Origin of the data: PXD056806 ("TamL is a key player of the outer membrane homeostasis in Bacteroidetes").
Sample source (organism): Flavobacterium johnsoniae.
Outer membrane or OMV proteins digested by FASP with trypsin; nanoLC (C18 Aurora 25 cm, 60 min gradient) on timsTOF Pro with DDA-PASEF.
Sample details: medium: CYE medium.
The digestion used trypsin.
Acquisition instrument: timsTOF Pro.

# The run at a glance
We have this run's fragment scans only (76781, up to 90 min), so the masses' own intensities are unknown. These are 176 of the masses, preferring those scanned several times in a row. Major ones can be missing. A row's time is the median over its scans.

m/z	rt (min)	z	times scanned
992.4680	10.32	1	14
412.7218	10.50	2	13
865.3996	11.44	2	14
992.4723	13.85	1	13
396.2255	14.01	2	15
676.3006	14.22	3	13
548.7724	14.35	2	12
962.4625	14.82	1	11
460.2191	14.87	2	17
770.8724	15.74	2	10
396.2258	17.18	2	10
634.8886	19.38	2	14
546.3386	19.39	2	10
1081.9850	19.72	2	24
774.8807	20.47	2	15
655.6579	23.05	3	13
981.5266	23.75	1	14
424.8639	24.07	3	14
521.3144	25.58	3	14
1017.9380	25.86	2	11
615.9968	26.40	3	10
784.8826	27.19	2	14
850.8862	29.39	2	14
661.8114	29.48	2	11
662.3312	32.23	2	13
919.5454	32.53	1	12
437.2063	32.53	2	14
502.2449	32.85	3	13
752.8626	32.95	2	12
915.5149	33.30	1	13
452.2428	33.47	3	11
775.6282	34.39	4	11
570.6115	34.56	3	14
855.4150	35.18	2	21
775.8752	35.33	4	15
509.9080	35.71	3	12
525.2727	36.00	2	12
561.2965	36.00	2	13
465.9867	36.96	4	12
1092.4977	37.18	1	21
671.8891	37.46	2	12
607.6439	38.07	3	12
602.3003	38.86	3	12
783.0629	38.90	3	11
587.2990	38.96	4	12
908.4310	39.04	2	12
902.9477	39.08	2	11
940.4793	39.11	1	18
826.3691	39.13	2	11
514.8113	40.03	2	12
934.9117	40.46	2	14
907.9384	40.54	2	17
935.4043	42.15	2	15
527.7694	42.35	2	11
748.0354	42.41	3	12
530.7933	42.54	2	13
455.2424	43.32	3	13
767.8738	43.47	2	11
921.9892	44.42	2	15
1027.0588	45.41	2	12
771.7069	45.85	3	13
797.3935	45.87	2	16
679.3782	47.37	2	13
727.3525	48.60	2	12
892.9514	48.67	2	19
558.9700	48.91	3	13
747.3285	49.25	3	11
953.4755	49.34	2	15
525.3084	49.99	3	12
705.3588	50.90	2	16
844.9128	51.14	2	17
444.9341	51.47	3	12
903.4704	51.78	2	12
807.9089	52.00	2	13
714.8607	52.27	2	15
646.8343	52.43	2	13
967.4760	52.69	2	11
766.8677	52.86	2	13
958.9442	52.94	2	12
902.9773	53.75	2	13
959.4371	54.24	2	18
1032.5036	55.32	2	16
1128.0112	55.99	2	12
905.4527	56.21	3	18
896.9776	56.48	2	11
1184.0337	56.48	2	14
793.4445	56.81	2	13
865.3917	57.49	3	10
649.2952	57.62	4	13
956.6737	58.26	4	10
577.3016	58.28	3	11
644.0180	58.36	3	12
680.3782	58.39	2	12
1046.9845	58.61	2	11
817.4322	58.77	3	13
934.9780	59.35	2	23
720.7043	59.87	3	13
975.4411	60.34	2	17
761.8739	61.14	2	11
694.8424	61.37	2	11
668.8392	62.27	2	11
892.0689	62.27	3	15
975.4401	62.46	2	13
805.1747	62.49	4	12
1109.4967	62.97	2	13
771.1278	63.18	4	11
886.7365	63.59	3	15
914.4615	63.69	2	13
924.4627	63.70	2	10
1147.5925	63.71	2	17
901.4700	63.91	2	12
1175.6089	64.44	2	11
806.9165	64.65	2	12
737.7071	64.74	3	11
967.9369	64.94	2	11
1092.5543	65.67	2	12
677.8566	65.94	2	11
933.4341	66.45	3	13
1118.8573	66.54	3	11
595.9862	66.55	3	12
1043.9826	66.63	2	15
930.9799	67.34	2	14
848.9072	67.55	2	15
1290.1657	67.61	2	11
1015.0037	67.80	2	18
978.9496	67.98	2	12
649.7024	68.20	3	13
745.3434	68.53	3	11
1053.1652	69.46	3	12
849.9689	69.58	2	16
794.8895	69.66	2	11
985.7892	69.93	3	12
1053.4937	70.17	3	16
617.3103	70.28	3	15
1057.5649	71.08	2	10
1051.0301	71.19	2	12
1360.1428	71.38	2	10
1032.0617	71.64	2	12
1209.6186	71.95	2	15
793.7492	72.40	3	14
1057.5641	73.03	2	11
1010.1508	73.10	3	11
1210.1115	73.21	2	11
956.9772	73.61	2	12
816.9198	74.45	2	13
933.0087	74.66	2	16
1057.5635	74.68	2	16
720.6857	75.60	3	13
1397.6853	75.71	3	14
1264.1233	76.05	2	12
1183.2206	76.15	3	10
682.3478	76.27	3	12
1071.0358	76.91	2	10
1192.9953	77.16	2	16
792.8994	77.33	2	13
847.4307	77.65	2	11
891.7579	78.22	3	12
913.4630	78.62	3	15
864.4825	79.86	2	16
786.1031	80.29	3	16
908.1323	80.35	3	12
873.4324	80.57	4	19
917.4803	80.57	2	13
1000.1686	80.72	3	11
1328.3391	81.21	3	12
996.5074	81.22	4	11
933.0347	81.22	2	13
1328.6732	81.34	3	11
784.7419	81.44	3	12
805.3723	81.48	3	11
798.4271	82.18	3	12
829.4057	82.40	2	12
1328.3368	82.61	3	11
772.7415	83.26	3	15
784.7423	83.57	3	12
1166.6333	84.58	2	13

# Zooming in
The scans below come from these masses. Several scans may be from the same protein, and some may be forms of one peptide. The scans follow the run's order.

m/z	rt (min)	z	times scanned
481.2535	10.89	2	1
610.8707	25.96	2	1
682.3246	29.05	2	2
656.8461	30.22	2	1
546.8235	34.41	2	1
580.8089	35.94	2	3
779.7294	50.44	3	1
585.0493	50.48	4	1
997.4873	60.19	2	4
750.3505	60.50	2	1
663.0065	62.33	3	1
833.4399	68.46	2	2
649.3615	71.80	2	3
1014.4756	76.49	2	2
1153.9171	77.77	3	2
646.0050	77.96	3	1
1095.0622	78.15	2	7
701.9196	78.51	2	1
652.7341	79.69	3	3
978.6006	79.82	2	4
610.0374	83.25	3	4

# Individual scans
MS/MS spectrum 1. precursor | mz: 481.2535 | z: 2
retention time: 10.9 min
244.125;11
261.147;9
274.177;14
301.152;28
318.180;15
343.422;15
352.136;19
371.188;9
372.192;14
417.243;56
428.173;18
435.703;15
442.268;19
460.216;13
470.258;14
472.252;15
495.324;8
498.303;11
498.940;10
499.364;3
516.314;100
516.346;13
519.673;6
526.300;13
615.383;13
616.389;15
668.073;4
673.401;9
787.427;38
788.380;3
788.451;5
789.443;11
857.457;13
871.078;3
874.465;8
Annotation:
m/z 318.180: y3
m/z 417.243: y4
m/z 516.314: y5
m/z 615.383: y6
m/z 787.427: y8
m/z 874.465: y9
m/z 244.125: y2-NH3
m/z 301.152: y3-NH3
m/z 428.173: b5-H2O
m/z 472.252: parent-H2O++
Possible sequences:
1) SSDGVVVGNK 99%
From: Predicted regulator of Ras-like GTPase activity, Roadblock/LC7/MglB family (SAMN05444388_109113, A0A1M6P019)

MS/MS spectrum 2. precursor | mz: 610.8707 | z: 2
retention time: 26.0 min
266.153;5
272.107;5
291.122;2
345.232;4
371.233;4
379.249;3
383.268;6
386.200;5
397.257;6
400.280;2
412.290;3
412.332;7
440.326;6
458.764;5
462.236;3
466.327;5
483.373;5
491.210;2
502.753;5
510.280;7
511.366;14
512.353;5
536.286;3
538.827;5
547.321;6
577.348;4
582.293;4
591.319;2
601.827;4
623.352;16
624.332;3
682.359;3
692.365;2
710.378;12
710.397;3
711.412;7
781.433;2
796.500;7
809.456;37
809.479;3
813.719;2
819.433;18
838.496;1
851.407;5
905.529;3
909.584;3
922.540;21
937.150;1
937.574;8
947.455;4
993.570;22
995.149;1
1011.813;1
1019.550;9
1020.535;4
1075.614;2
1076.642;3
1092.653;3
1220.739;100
Annotation:
m/z 397.257: y3
m/z 623.352: y5
m/z 710.378: y6
m/z 809.456: y7
m/z 922.540: y8
m/z 993.570: y9
m/z 1092.653: y10
m/z 412.290: b4
m/z 511.366: b5
m/z 937.574: b9
m/z 379.249: y3-H2O
m/z 692.365: y6-H2O
m/z 1075.614: y10-NH3
m/z 909.584: a9
m/z 1220.739: parent
m/z 383.268: VAIV internal
Possible sequences:
1) KVAIVSPELHK 99%
From: Phosphodiesterase (Fjoh_0351, A5FN29)

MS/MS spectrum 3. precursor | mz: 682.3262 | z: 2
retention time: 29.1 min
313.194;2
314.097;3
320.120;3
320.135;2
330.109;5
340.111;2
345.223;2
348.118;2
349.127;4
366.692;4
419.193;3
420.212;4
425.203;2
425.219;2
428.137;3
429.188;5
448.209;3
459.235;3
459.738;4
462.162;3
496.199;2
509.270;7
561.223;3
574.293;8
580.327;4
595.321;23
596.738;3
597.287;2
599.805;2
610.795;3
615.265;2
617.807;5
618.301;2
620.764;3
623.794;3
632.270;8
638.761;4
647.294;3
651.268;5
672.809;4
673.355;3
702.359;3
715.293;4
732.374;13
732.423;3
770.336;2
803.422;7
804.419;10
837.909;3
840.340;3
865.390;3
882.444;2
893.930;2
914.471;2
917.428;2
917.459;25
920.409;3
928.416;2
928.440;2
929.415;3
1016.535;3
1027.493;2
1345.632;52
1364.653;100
Annotation:
m/z 345.223: y3
m/z 595.321: y5
m/z 732.374: y6
m/z 366.692: y6++
m/z 803.422: y7
m/z 917.459: y8
m/z 459.235: y8++
m/z 1016.535: y9
m/z 574.293: y10++
m/z 617.807: y11++
m/z 348.118: b3
m/z 561.223: b5
m/z 632.270: b6
m/z 330.109: b3-H2O
m/z 429.188: b4-H2O
Possible sequences:
1) ESMVNAHSYGIR 99%
From: RNA polymerase sigma-70 factor, ECF subfamily (SAMN05444388_10375, A0A1M5KHK8)

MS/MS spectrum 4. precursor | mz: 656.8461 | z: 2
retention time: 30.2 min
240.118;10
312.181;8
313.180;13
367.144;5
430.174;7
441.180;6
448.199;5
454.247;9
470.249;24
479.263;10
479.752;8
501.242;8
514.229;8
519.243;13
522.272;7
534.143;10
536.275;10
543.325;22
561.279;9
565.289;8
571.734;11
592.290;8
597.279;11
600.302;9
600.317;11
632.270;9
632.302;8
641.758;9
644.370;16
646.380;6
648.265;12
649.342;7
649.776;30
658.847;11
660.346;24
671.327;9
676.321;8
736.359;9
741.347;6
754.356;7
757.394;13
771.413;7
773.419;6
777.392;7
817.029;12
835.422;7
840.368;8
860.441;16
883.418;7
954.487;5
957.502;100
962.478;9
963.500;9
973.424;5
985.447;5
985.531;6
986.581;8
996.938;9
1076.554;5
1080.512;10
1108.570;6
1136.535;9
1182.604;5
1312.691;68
Annotation:
m/z 543.325: y5
m/z 644.370: y6
m/z 773.419: y7
m/z 860.441: y8
m/z 957.502: y9
m/z 479.263: y9++
m/z 536.275: y10++
m/z 600.302: y12++
m/z 470.249: y9-H2O++
m/z 522.272: b6-H2O
m/z 1312.691: parent
Possible sequences:
1) LAGNPSETPSLAR 99%
From: DUF5683 domain-containing protein (SAMN05444388_101744, A0A1M6Q916)

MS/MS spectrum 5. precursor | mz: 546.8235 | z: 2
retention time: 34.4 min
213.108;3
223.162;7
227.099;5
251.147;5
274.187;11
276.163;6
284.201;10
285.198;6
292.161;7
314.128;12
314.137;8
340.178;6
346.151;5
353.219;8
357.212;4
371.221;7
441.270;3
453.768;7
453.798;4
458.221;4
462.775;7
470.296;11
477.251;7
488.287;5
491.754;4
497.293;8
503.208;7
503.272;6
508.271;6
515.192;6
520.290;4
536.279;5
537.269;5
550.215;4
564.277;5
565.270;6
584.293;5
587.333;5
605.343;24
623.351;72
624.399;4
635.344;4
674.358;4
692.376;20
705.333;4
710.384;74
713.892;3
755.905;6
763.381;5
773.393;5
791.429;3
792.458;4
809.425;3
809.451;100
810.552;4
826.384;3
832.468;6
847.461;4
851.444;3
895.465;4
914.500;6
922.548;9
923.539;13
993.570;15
Compared with scan 2, this peptide measures about 128.09 Da lighter. Shared peaks include scan 2's y5, y6, y7, y8 and y9. Moved by the same mass: that scan's b4 to 284.201 (b3 here).
Annotation:
m/z 623.351: y5
m/z 710.384: y6
m/z 809.451: y7
m/z 922.548: y8
m/z 993.570: y9
m/z 497.293: y9++
m/z 284.201: b3
m/z 470.296: b5
m/z 605.343: y5-H2O
m/z 692.376: y6-H2O
m/z 791.429: y7-H2O
m/z 488.287: y9-H2O++
m/z 314.137: SPE internal
Possible sequences:
1) VAIVSPELHK 99%
From: Phosphodiesterase (Fjoh_0351, A5FN29)

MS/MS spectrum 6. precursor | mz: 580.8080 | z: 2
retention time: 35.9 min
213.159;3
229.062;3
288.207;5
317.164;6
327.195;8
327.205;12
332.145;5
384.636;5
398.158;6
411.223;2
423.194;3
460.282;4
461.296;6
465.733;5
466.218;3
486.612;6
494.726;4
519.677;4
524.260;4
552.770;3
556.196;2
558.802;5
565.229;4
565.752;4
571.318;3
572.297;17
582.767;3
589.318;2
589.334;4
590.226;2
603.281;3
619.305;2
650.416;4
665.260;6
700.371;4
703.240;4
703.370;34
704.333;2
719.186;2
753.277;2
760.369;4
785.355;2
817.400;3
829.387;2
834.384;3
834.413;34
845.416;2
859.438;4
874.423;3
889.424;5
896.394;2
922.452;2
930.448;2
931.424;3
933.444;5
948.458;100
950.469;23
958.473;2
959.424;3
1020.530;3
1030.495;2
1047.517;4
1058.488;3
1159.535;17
Annotation:
m/z 288.207: y2
m/z 460.282: y4
m/z 589.334: y5
m/z 703.370: y6
m/z 834.413: y7
m/z 948.458: y8
m/z 1047.517: y9
m/z 524.260: y9++
m/z 213.159: b2
m/z 327.205: b3
m/z 572.297: b5
m/z 571.318: y5-H2O
m/z 817.400: y7-NH3
m/z 930.448: y8-H2O
m/z 931.424: y8-NH3
m/z 465.733: y8-H2O++
m/z 466.218: y8-NH3++
m/z 1030.495: y9-NH3
m/z 785.355: b7-NH3
Possible sequences:
1) IVNMNETAIR 99%
From: RNA polymerase sigma-70 factor, ECF subfamily (SAMN05444388_10375, A0A1M5KHK8)

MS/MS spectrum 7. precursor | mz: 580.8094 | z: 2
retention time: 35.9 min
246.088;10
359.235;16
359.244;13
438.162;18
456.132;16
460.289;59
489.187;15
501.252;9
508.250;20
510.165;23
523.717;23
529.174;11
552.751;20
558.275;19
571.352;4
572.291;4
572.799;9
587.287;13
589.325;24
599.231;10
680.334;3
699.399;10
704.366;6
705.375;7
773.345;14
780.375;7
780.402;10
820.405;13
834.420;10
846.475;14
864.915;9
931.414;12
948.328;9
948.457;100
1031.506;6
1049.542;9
The same precursor as scan 6 and at about the same time. Shared peaks include scan 6's b5, y4, y5, y7 and y8.
Annotation:
m/z 359.244: y3
m/z 460.289: y4
m/z 589.325: y5
m/z 834.420: y7
m/z 948.457: y8
m/z 572.291: b5
m/z 931.414: y8-NH3
Possible sequences:
1) IVNMNETAIR 99%
From: RNA polymerase sigma-70 factor, ECF subfamily (SAMN05444388_10375, A0A1M5KHK8)

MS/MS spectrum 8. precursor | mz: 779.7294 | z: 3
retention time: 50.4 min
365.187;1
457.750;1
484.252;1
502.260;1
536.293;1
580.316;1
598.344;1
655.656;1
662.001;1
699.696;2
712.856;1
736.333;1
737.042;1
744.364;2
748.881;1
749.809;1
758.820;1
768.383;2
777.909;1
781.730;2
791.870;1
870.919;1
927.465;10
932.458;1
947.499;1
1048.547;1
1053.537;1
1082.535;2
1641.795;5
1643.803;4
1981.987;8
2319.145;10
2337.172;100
Annotation:
m/z 1641.795: y13
m/z 870.919: y14++
m/z 927.465: y15++
m/z 1981.987: y16
m/z 737.042: y18+++
m/z 484.252: b5
m/z 947.499: b9
m/z 712.856: b13++
m/z 580.316: b6-NH3
m/z 2337.172: parent
Possible sequences:
1) AGNLQIVHNNFTDREPQLDR 90%
From: RNA polymerase sigma-70 factor, ECF subfamily (SAMN05444388_10375, A0A1M5KHK8)

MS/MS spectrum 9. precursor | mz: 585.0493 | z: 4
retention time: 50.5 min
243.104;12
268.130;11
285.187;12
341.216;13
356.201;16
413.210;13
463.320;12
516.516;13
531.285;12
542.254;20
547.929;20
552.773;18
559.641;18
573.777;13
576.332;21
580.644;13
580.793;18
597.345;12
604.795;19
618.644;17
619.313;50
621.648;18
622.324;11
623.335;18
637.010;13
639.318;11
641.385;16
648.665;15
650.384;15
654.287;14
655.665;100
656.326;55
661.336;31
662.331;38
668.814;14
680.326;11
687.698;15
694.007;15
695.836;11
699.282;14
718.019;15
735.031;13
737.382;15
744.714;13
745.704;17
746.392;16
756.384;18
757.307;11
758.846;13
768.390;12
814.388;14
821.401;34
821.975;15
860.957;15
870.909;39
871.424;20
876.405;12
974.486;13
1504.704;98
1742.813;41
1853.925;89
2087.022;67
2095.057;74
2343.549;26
Annotation:
m/z 531.285: y4
m/z 695.836: y11++
m/z 1504.704: y12
m/z 821.401: y13++
m/z 547.929: y13+++
m/z 870.909: y14++
m/z 1853.925: y15
m/z 618.644: y15+++
m/z 661.336: y16+++
m/z 2095.057: y17
m/z 243.104: b3
m/z 597.345: b6
m/z 580.793: parent-NH3++++
m/z 341.216: QIV internal
m/z 413.210: GNLQ internal
Possible sequences:
1) AGNLQIVHNNFTDREPQLDR 90%
From: RNA polymerase sigma-70 factor, ECF subfamily (SAMN05444388_10375, A0A1M5KHK8)

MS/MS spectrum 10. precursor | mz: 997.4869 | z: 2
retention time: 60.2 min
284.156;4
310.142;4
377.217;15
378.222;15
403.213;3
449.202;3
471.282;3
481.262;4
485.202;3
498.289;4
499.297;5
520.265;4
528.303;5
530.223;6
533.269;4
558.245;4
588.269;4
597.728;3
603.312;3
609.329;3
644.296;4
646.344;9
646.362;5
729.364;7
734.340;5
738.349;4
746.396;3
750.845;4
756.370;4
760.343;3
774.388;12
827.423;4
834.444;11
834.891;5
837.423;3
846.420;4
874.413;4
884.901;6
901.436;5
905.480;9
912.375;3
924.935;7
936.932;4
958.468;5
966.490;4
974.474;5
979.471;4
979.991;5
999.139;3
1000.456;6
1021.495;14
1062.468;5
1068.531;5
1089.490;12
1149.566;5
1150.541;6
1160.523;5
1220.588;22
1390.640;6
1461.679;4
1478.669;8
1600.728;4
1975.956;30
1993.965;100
Annotation:
m/z 377.217: y3
m/z 834.444: y7
m/z 905.480: y8
m/z 1149.566: y10
m/z 1220.588: y11
m/z 1478.669: y13
m/z 774.388: b7
m/z 974.474: b9
m/z 1089.490: b10
m/z 1160.523: b11
m/z 498.289: b5-H2O
m/z 756.370: b7-H2O
m/z 827.423: b8-H2O
m/z 1600.728: b15-NH3
m/z 746.396: a7
m/z 1993.965: parent
Possible sequences:
1) LLTSTEEAEDATQEVMVK 90%
From: RNA polymerase sigma-70 factor, ECF subfamily (SAMN05444388_10375, A0A1M5KHK8)

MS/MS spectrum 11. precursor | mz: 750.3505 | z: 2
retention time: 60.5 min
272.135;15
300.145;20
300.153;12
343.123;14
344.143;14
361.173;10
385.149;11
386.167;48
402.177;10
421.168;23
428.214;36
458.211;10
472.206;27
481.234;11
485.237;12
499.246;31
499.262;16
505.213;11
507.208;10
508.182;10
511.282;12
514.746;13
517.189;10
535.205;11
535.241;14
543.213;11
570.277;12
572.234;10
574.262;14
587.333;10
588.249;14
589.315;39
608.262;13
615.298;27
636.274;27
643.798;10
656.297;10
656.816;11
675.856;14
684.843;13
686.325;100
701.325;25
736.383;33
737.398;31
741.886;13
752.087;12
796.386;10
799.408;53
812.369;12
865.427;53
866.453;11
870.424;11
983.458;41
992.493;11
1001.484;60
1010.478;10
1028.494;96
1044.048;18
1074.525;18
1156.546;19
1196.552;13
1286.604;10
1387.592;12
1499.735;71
Annotation:
m/z 589.315: y5
m/z 736.383: y6
m/z 865.427: y7
m/z 1028.494: y8
m/z 514.746: y8++
m/z 1156.546: y9
m/z 344.143: b3
m/z 472.206: b4
m/z 1010.478: y8-H2O
m/z 421.168: EQY internal
Possible sequences:
1) DVEQYEFEEIAK 90%
From: RNA polymerase sigma-70 factor, ECF subfamily (SAMN05444388_10375, A0A1M5KHK8)

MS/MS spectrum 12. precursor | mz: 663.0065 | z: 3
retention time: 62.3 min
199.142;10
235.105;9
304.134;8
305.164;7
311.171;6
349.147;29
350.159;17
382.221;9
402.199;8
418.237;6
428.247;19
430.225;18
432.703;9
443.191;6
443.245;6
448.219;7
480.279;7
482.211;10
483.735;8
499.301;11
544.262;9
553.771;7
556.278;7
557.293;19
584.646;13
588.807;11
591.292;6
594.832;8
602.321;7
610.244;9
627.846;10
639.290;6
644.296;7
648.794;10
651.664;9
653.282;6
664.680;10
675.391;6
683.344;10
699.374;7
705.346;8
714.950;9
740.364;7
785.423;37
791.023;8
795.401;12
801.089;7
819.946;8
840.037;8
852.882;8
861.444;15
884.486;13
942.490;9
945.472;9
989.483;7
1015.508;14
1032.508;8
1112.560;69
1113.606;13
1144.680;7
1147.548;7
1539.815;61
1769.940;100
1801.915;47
Annotation:
m/z 480.279: y4
m/z 1015.508: y8
m/z 1112.560: y9
m/z 1539.815: y13
m/z 819.946: y14++
m/z 1801.915: y15
m/z 349.147: b3
m/z 448.219: b4
m/z 705.346: y12-NH3++
m/z 311.171: NVP internal
m/z 428.247: VLTN internal
Possible sequences:
1) NAYVLTNVPEDYKGLYK 90%
From: Candidate beta-glycosyltransferase Glycosyltransferase family 2 (Fjoh_4840, A5FAD6)

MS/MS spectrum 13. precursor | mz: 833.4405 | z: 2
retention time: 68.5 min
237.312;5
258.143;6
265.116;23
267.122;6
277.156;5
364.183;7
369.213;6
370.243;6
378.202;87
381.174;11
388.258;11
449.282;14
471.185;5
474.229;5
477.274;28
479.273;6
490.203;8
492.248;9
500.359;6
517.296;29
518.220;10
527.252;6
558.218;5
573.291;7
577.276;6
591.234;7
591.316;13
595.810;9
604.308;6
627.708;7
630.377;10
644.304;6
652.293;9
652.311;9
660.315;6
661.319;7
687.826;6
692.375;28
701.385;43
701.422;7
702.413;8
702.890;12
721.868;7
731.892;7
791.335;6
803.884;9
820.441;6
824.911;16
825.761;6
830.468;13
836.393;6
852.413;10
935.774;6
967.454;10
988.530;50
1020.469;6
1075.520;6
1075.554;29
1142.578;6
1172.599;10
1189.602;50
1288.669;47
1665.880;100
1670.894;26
Annotation:
m/z 388.258: y4
m/z 517.296: y5
m/z 630.377: y6
m/z 701.422: y7
m/z 830.468: y8
m/z 988.530: y10
m/z 1075.554: y11
m/z 1189.602: y12
m/z 1288.669: y13
m/z 701.385: y14++
m/z 265.116: b2
m/z 378.202: b3
m/z 477.274: b4
m/z 591.316: b5
m/z 370.243: y4-H2O
m/z 1172.599: y12-NH3
m/z 692.375: y14-H2O++
m/z 661.319: b6-NH3
m/z 824.911: parent-NH3++
m/z 277.156: YL internal
Possible sequences:
1) TYLVNSGTEAIEGALK 99%
From: Aspartate aminotransferase family protein (BKM63_13920, A0A1J7BSN0)

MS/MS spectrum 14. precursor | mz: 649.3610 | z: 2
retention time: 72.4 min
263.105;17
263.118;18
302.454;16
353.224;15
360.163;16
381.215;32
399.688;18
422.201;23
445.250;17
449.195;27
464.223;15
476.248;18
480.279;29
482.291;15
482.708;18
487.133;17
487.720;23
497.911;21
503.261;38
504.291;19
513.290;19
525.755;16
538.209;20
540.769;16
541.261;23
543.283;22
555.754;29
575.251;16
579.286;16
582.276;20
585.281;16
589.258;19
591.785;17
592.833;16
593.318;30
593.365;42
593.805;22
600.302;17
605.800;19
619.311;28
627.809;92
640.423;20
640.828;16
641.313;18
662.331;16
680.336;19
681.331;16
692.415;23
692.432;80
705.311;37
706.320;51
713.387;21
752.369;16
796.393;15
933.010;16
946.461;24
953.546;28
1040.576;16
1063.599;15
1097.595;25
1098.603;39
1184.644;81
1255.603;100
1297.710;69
Annotation:
m/z 381.215: y3
m/z 480.279: y4
m/z 593.365: y5
m/z 692.432: y6
m/z 953.546: y8
m/z 1040.576: y9
m/z 1097.595: y10
m/z 1184.644: y11
m/z 589.258: b6-NH3
m/z 1297.710: parent
Possible sequences:
1) ISGSNFVIVFSK 99%
From: Predicted regulator of Ras-like GTPase activity, Roadblock/LC7/MglB family (SAMN05444388_109113, A0A1M6P019)

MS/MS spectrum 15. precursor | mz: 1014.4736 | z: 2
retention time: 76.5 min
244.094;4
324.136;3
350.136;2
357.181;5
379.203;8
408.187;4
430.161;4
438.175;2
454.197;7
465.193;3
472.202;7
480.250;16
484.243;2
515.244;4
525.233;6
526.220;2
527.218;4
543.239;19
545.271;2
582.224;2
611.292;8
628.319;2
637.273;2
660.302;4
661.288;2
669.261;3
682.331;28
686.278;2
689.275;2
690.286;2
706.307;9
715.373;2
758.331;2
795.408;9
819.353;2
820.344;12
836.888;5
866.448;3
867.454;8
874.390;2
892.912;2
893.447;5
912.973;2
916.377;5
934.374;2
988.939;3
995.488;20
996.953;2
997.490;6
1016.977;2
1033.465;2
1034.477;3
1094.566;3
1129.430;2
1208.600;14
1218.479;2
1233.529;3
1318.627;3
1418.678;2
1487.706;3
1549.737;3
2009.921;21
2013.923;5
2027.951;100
Annotation:
m/z 379.203: y3
m/z 480.250: y4
m/z 611.292: y5
m/z 682.331: y6
m/z 795.408: y7
m/z 866.448: y8
m/z 995.488: y9
m/z 1094.566: y10
m/z 1208.600: y11
m/z 244.094: b2
m/z 357.181: b3
m/z 472.202: b4
m/z 543.239: b5
m/z 706.307: b6
m/z 820.344: b7
m/z 934.374: b8
m/z 1033.465: b9
m/z 1233.529: b11
m/z 454.197: b4-H2O
m/z 525.233: b5-H2O
m/z 526.220: b5-NH3
m/z 689.275: b6-NH3
m/z 916.377: b8-H2O
m/z 515.244: a5
m/z 2027.951: parent
m/z 350.136: DAY internal
Possible sequences:
1) ENLDAYNNVEALAMTMTK 99%
From: RNA polymerase sigma-70 factor, ECF subfamily (SAMN05444388_10375, A0A1M5KHK8)

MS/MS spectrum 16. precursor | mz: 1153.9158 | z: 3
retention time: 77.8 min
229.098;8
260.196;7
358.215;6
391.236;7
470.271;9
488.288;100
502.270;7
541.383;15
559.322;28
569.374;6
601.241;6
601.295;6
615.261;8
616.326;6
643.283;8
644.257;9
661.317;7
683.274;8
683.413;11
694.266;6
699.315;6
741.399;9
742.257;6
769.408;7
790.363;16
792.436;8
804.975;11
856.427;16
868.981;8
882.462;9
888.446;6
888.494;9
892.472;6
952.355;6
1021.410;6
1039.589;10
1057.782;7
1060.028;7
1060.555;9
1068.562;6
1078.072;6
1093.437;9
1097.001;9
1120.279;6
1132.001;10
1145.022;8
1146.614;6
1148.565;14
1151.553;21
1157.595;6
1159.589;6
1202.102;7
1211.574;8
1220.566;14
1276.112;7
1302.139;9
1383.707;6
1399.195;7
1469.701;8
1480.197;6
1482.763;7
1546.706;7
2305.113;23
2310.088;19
Annotation:
m/z 260.196: y2
m/z 391.236: y3
m/z 488.288: y4
m/z 559.322: y5
m/z 1060.555: y10
m/z 1220.566: y11
m/z 790.363: y15++
m/z 1097.001: y21++
m/z 569.374: b6
m/z 683.413: b7
m/z 1039.589: b10
Possible sequences:
1) TVVLGVNENILDGTENIVSNASC[+57.0215]TTNNAAPMIK 90%
From: Glyceraldehyde 3-phosphate dehydrogenase (SAMN05444388_103213, A0A1M5KU26)

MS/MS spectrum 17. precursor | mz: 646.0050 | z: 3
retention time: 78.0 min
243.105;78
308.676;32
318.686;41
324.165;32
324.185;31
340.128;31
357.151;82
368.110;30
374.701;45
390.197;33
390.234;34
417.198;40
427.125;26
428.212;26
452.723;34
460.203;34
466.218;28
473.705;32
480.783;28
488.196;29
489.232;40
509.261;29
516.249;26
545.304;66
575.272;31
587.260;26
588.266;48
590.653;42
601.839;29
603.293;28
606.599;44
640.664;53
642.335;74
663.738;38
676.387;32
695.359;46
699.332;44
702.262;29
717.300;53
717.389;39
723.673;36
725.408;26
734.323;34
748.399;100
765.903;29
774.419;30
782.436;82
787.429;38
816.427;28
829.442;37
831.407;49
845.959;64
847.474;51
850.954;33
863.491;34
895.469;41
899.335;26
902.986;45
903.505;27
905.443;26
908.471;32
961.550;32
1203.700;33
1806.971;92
Annotation:
m/z 390.234: y3
m/z 748.399: y6
m/z 374.701: y6++
m/z 847.474: y7
m/z 480.783: y8++
m/z 545.304: y9++
m/z 601.839: y10++
m/z 845.959: y14++
m/z 902.986: y15++
m/z 488.196: b4
m/z 587.260: b5
m/z 734.323: b6
m/z 308.676: y5-H2O++
m/z 829.442: y7-H2O
m/z 717.300: b6-NH3
m/z 357.151: NQN internal
Possible sequences:
1) MNQNVFIELVNPFKDK 99%
From: RNA polymerase sigma-70 factor, ECF subfamily (SAMN05444388_10375, A0A1M5KHK8)

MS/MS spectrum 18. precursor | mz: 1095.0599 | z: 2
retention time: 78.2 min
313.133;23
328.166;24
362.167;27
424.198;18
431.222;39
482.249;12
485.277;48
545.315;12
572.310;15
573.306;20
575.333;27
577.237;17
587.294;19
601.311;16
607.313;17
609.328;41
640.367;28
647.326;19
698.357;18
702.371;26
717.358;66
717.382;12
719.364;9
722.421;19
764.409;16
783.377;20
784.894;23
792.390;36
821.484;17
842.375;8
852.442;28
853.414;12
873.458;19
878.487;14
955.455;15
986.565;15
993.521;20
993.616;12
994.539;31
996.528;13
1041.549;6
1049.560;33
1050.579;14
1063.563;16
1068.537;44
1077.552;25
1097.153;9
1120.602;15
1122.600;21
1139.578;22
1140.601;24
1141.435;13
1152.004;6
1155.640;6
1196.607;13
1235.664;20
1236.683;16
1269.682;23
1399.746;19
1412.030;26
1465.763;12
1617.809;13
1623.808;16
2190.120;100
Annotation: none made
Possible sequences: none found

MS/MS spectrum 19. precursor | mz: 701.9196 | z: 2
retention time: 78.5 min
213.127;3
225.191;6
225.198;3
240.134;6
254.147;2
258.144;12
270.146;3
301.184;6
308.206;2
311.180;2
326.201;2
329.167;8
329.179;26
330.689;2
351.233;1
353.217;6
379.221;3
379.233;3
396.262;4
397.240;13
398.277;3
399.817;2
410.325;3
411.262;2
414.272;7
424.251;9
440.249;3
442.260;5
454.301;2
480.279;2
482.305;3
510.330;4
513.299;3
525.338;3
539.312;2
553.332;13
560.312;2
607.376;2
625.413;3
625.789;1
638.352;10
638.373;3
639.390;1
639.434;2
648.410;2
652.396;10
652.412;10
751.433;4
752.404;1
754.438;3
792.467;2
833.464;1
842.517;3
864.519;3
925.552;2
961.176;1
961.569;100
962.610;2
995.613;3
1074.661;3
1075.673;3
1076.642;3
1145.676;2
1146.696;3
Annotation:
m/z 480.279: y4
m/z 638.352: y6
m/z 751.433: y7
m/z 864.519: y8
m/z 961.569: y9
m/z 1074.661: y10
m/z 1145.676: y11
m/z 258.144: b3
m/z 329.179: b4
m/z 442.260: b5
m/z 539.312: b6
m/z 652.396: b7
m/z 240.134: b3-H2O
m/z 424.251: b5-H2O
m/z 301.184: a4
m/z 414.272: a5
m/z 553.332: PLLSAA internal
m/z 1075.673: y10 iso1
Possible sequences:
1) GSLALPLLSAAVYK 99%
From: PrgI family protein (SAMN05444388_11241, A0A1M5TU18)

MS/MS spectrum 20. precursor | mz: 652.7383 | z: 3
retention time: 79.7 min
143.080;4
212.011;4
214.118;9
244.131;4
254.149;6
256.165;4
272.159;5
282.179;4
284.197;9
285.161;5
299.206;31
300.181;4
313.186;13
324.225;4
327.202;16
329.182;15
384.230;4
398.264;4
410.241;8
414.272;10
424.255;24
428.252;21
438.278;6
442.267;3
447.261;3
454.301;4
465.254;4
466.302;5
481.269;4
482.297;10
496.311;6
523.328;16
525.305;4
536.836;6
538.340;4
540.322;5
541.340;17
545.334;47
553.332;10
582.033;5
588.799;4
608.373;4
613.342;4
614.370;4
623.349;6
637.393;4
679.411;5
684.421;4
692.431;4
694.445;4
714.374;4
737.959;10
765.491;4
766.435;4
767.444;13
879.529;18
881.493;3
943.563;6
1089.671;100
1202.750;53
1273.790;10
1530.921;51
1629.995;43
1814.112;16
Annotation:
m/z 438.278: y3
m/z 608.373: y5
m/z 679.411: y6
m/z 766.435: y7
m/z 879.529: y8
m/z 1089.671: y10
m/z 545.334: y10++
m/z 1202.750: y11
m/z 1273.790: y12
m/z 637.393: y12++
m/z 1530.921: y15
m/z 1629.995: y16
m/z 1814.112: y18
m/z 143.080: b2
m/z 214.118: b3
m/z 327.202: b4
m/z 299.206: a4
m/z 244.131: VGS internal
m/z 254.149: SLA-H2O internal
m/z 256.165: AAI internal
m/z 272.159: SLA internal
m/z 282.179: ALP internal
m/z 284.197: AIV internal
m/z 329.182: GSLA internal
m/z 482.297: PLLSA internal
m/z 553.332: PLLSAA internal
Possible sequences:
1) AAAIVGSLALPLLSAAVYKK 99%
From: PrgI family protein (SAMN05444388_11241, A0A1M5TU18)

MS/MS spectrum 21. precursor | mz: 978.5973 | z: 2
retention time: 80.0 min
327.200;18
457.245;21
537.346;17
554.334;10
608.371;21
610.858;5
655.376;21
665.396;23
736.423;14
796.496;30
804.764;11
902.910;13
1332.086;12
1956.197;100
Annotation:
m/z 537.346: y4
m/z 608.371: y5
m/z 327.200: b4
m/z 665.396: b8-H2O
m/z 736.423: b9-H2O
m/z 1956.197: parent
Possible sequences:
1) AAAIVGSLALPLLSAAVYKK 60%
From: PrgI family protein (SAMN05444388_11241, A0A1M5TU18), if the peptide is right

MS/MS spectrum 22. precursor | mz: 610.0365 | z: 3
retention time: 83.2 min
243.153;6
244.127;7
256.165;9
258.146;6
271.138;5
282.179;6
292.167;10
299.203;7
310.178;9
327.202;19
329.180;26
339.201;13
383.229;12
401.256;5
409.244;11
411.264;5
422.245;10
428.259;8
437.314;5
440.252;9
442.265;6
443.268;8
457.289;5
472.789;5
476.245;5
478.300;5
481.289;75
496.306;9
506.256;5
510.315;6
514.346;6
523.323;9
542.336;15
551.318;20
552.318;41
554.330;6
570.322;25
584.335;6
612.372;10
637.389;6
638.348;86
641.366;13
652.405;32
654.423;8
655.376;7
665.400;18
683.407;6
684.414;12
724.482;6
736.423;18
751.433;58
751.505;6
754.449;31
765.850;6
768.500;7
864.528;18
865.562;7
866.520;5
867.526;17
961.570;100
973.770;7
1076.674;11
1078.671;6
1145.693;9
Against scan 20, this peptide measures about 128.11 Da lighter. The peaks in common include that scan's b4. Shifted by that mass, divided by the ion's charge: scan 20's y3 to 310.178 (y2 here), y6 to 551.318 (y5 here), y8 to 751.433 (y7 here), y10 to 961.570 (y9 here), y10++ to 481.289 (y9++ here).
Annotation:
m/z 310.178: y2
m/z 409.244: y3
m/z 551.318: y5
m/z 638.348: y6
m/z 751.433: y7
m/z 864.528: y8
m/z 961.570: y9
m/z 481.289: y9++
m/z 1145.693: y11
m/z 327.202: b4
m/z 570.322: b7
m/z 683.407: b8
m/z 754.449: b9
m/z 867.526: b10
m/z 292.167: y2-H2O
m/z 552.318: b7-H2O
m/z 665.400: b8-H2O
m/z 244.127: VGS internal
m/z 256.165: AAI internal
m/z 258.146: GSL internal
m/z 282.179: ALP internal
m/z 329.180: GSLA internal
m/z 437.314: LPLL internal
Possible sequences:
1) AAAIVGSLALPLLSAAVYK 99%
From: PrgI family protein (SAMN05444388_11241, A0A1M5TU18)

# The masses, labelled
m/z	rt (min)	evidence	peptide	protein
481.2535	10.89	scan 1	SSDGVVVGNK	Predicted regulator of Ras-like GTPase activity, Roadblock/LC7/MglB family (A0A1M6P019)
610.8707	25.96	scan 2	KVAIVSPELHK	Phosphodiesterase (A5FN29)
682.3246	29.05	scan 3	ESMVNAHSYGIR	RNA polymerase sigma-70 factor, ECF subfamily (A0A1M5KHK8)
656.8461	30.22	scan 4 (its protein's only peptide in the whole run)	LAGNPSETPSLAR	DUF5683 domain-containing protein (A0A1M6Q916) (rests on one peptide)
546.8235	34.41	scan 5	VAIVSPELHK	Phosphodiesterase (A5FN29)
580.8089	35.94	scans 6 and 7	IVNMNETAIR	RNA polymerase sigma-70 factor, ECF subfamily (A0A1M5KHK8)
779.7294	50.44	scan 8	AGNLQIVHNNFTDREPQLDR	RNA polymerase sigma-70 factor, ECF subfamily (A0A1M5KHK8)
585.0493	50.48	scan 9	AGNLQIVHNNFTDREPQLDR	RNA polymerase sigma-70 factor, ECF subfamily (A0A1M5KHK8)
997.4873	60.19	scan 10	LLTSTEEAEDATQEVMVK	RNA polymerase sigma-70 factor, ECF subfamily (A0A1M5KHK8)
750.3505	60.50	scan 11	DVEQYEFEEIAK	RNA polymerase sigma-70 factor, ECF subfamily (A0A1M5KHK8)
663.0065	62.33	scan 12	NAYVLTNVPEDYKGLYK	Candidate beta-glycosyltransferase Glycosyltransferase family 2 (A5FAD6)
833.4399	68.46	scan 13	TYLVNSGTEAIEGALK	Aspartate aminotransferase family protein (A0A1J7BSN0)
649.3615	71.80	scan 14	ISGSNFVIVFSK	Predicted regulator of Ras-like GTPase activity, Roadblock/LC7/MglB family (A0A1M6P019)
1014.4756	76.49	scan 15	ENLDAYNNVEALAMTMTK	RNA polymerase sigma-70 factor, ECF subfamily (A0A1M5KHK8)
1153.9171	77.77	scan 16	TVVLGVNENILDGTENIVSNASC[+57.0215]TTNNAAPMIK	Glyceraldehyde 3-phosphate dehydrogenase (A0A1M5KU26)
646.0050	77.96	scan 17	MNQNVFIELVNPFKDK	RNA polymerase sigma-70 factor, ECF subfamily (A0A1M5KHK8)
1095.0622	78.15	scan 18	unlabelled	-
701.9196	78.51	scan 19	GSLALPLLSAAVYK	PrgI family protein (A0A1M5TU18)
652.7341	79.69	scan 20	AAAIVGSLALPLLSAAVYKK	PrgI family protein (A0A1M5TU18)
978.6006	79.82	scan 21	AAAIVGSLALPLLSAAVYKK (uncertain)	PrgI family protein (A0A1M5TU18), if the peptide is right
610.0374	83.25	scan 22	AAAIVGSLALPLLSAAVYK	PrgI family protein (A0A1M5TU18)

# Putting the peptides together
- Scans 1 and 14: 2 peptides of Predicted regulator of Ras-like GTPase activity, Roadblock/LC7/MglB family (SAMN05444388_109113, A0A1M6P019). These scans cover residues 71-92 of its 118 residues.
- Scans 2 and 5: 2 peptides of Phosphodiesterase (Fjoh_0351, A5FN29). These scans cover residues 163-173 of its 209 residues.
- Scans 3, 6, 7, 8, 9, 10, 11, 15 and 17: 7 peptides of RNA polymerase sigma-70 factor, ECF subfamily (SAMN05444388_10375, A0A1M5KHK8). These scans cover residues 1-16, 24-41, 47-64, 76-95, 125-146 and 158-169 of its 169 residues.
- Scans 19, 20 and 22: 3 peptides of PrgI family protein (SAMN05444388_11241, A0A1M5TU18). These scans cover residues 51-70 of its 74 residues. Scan 21 may belong here too.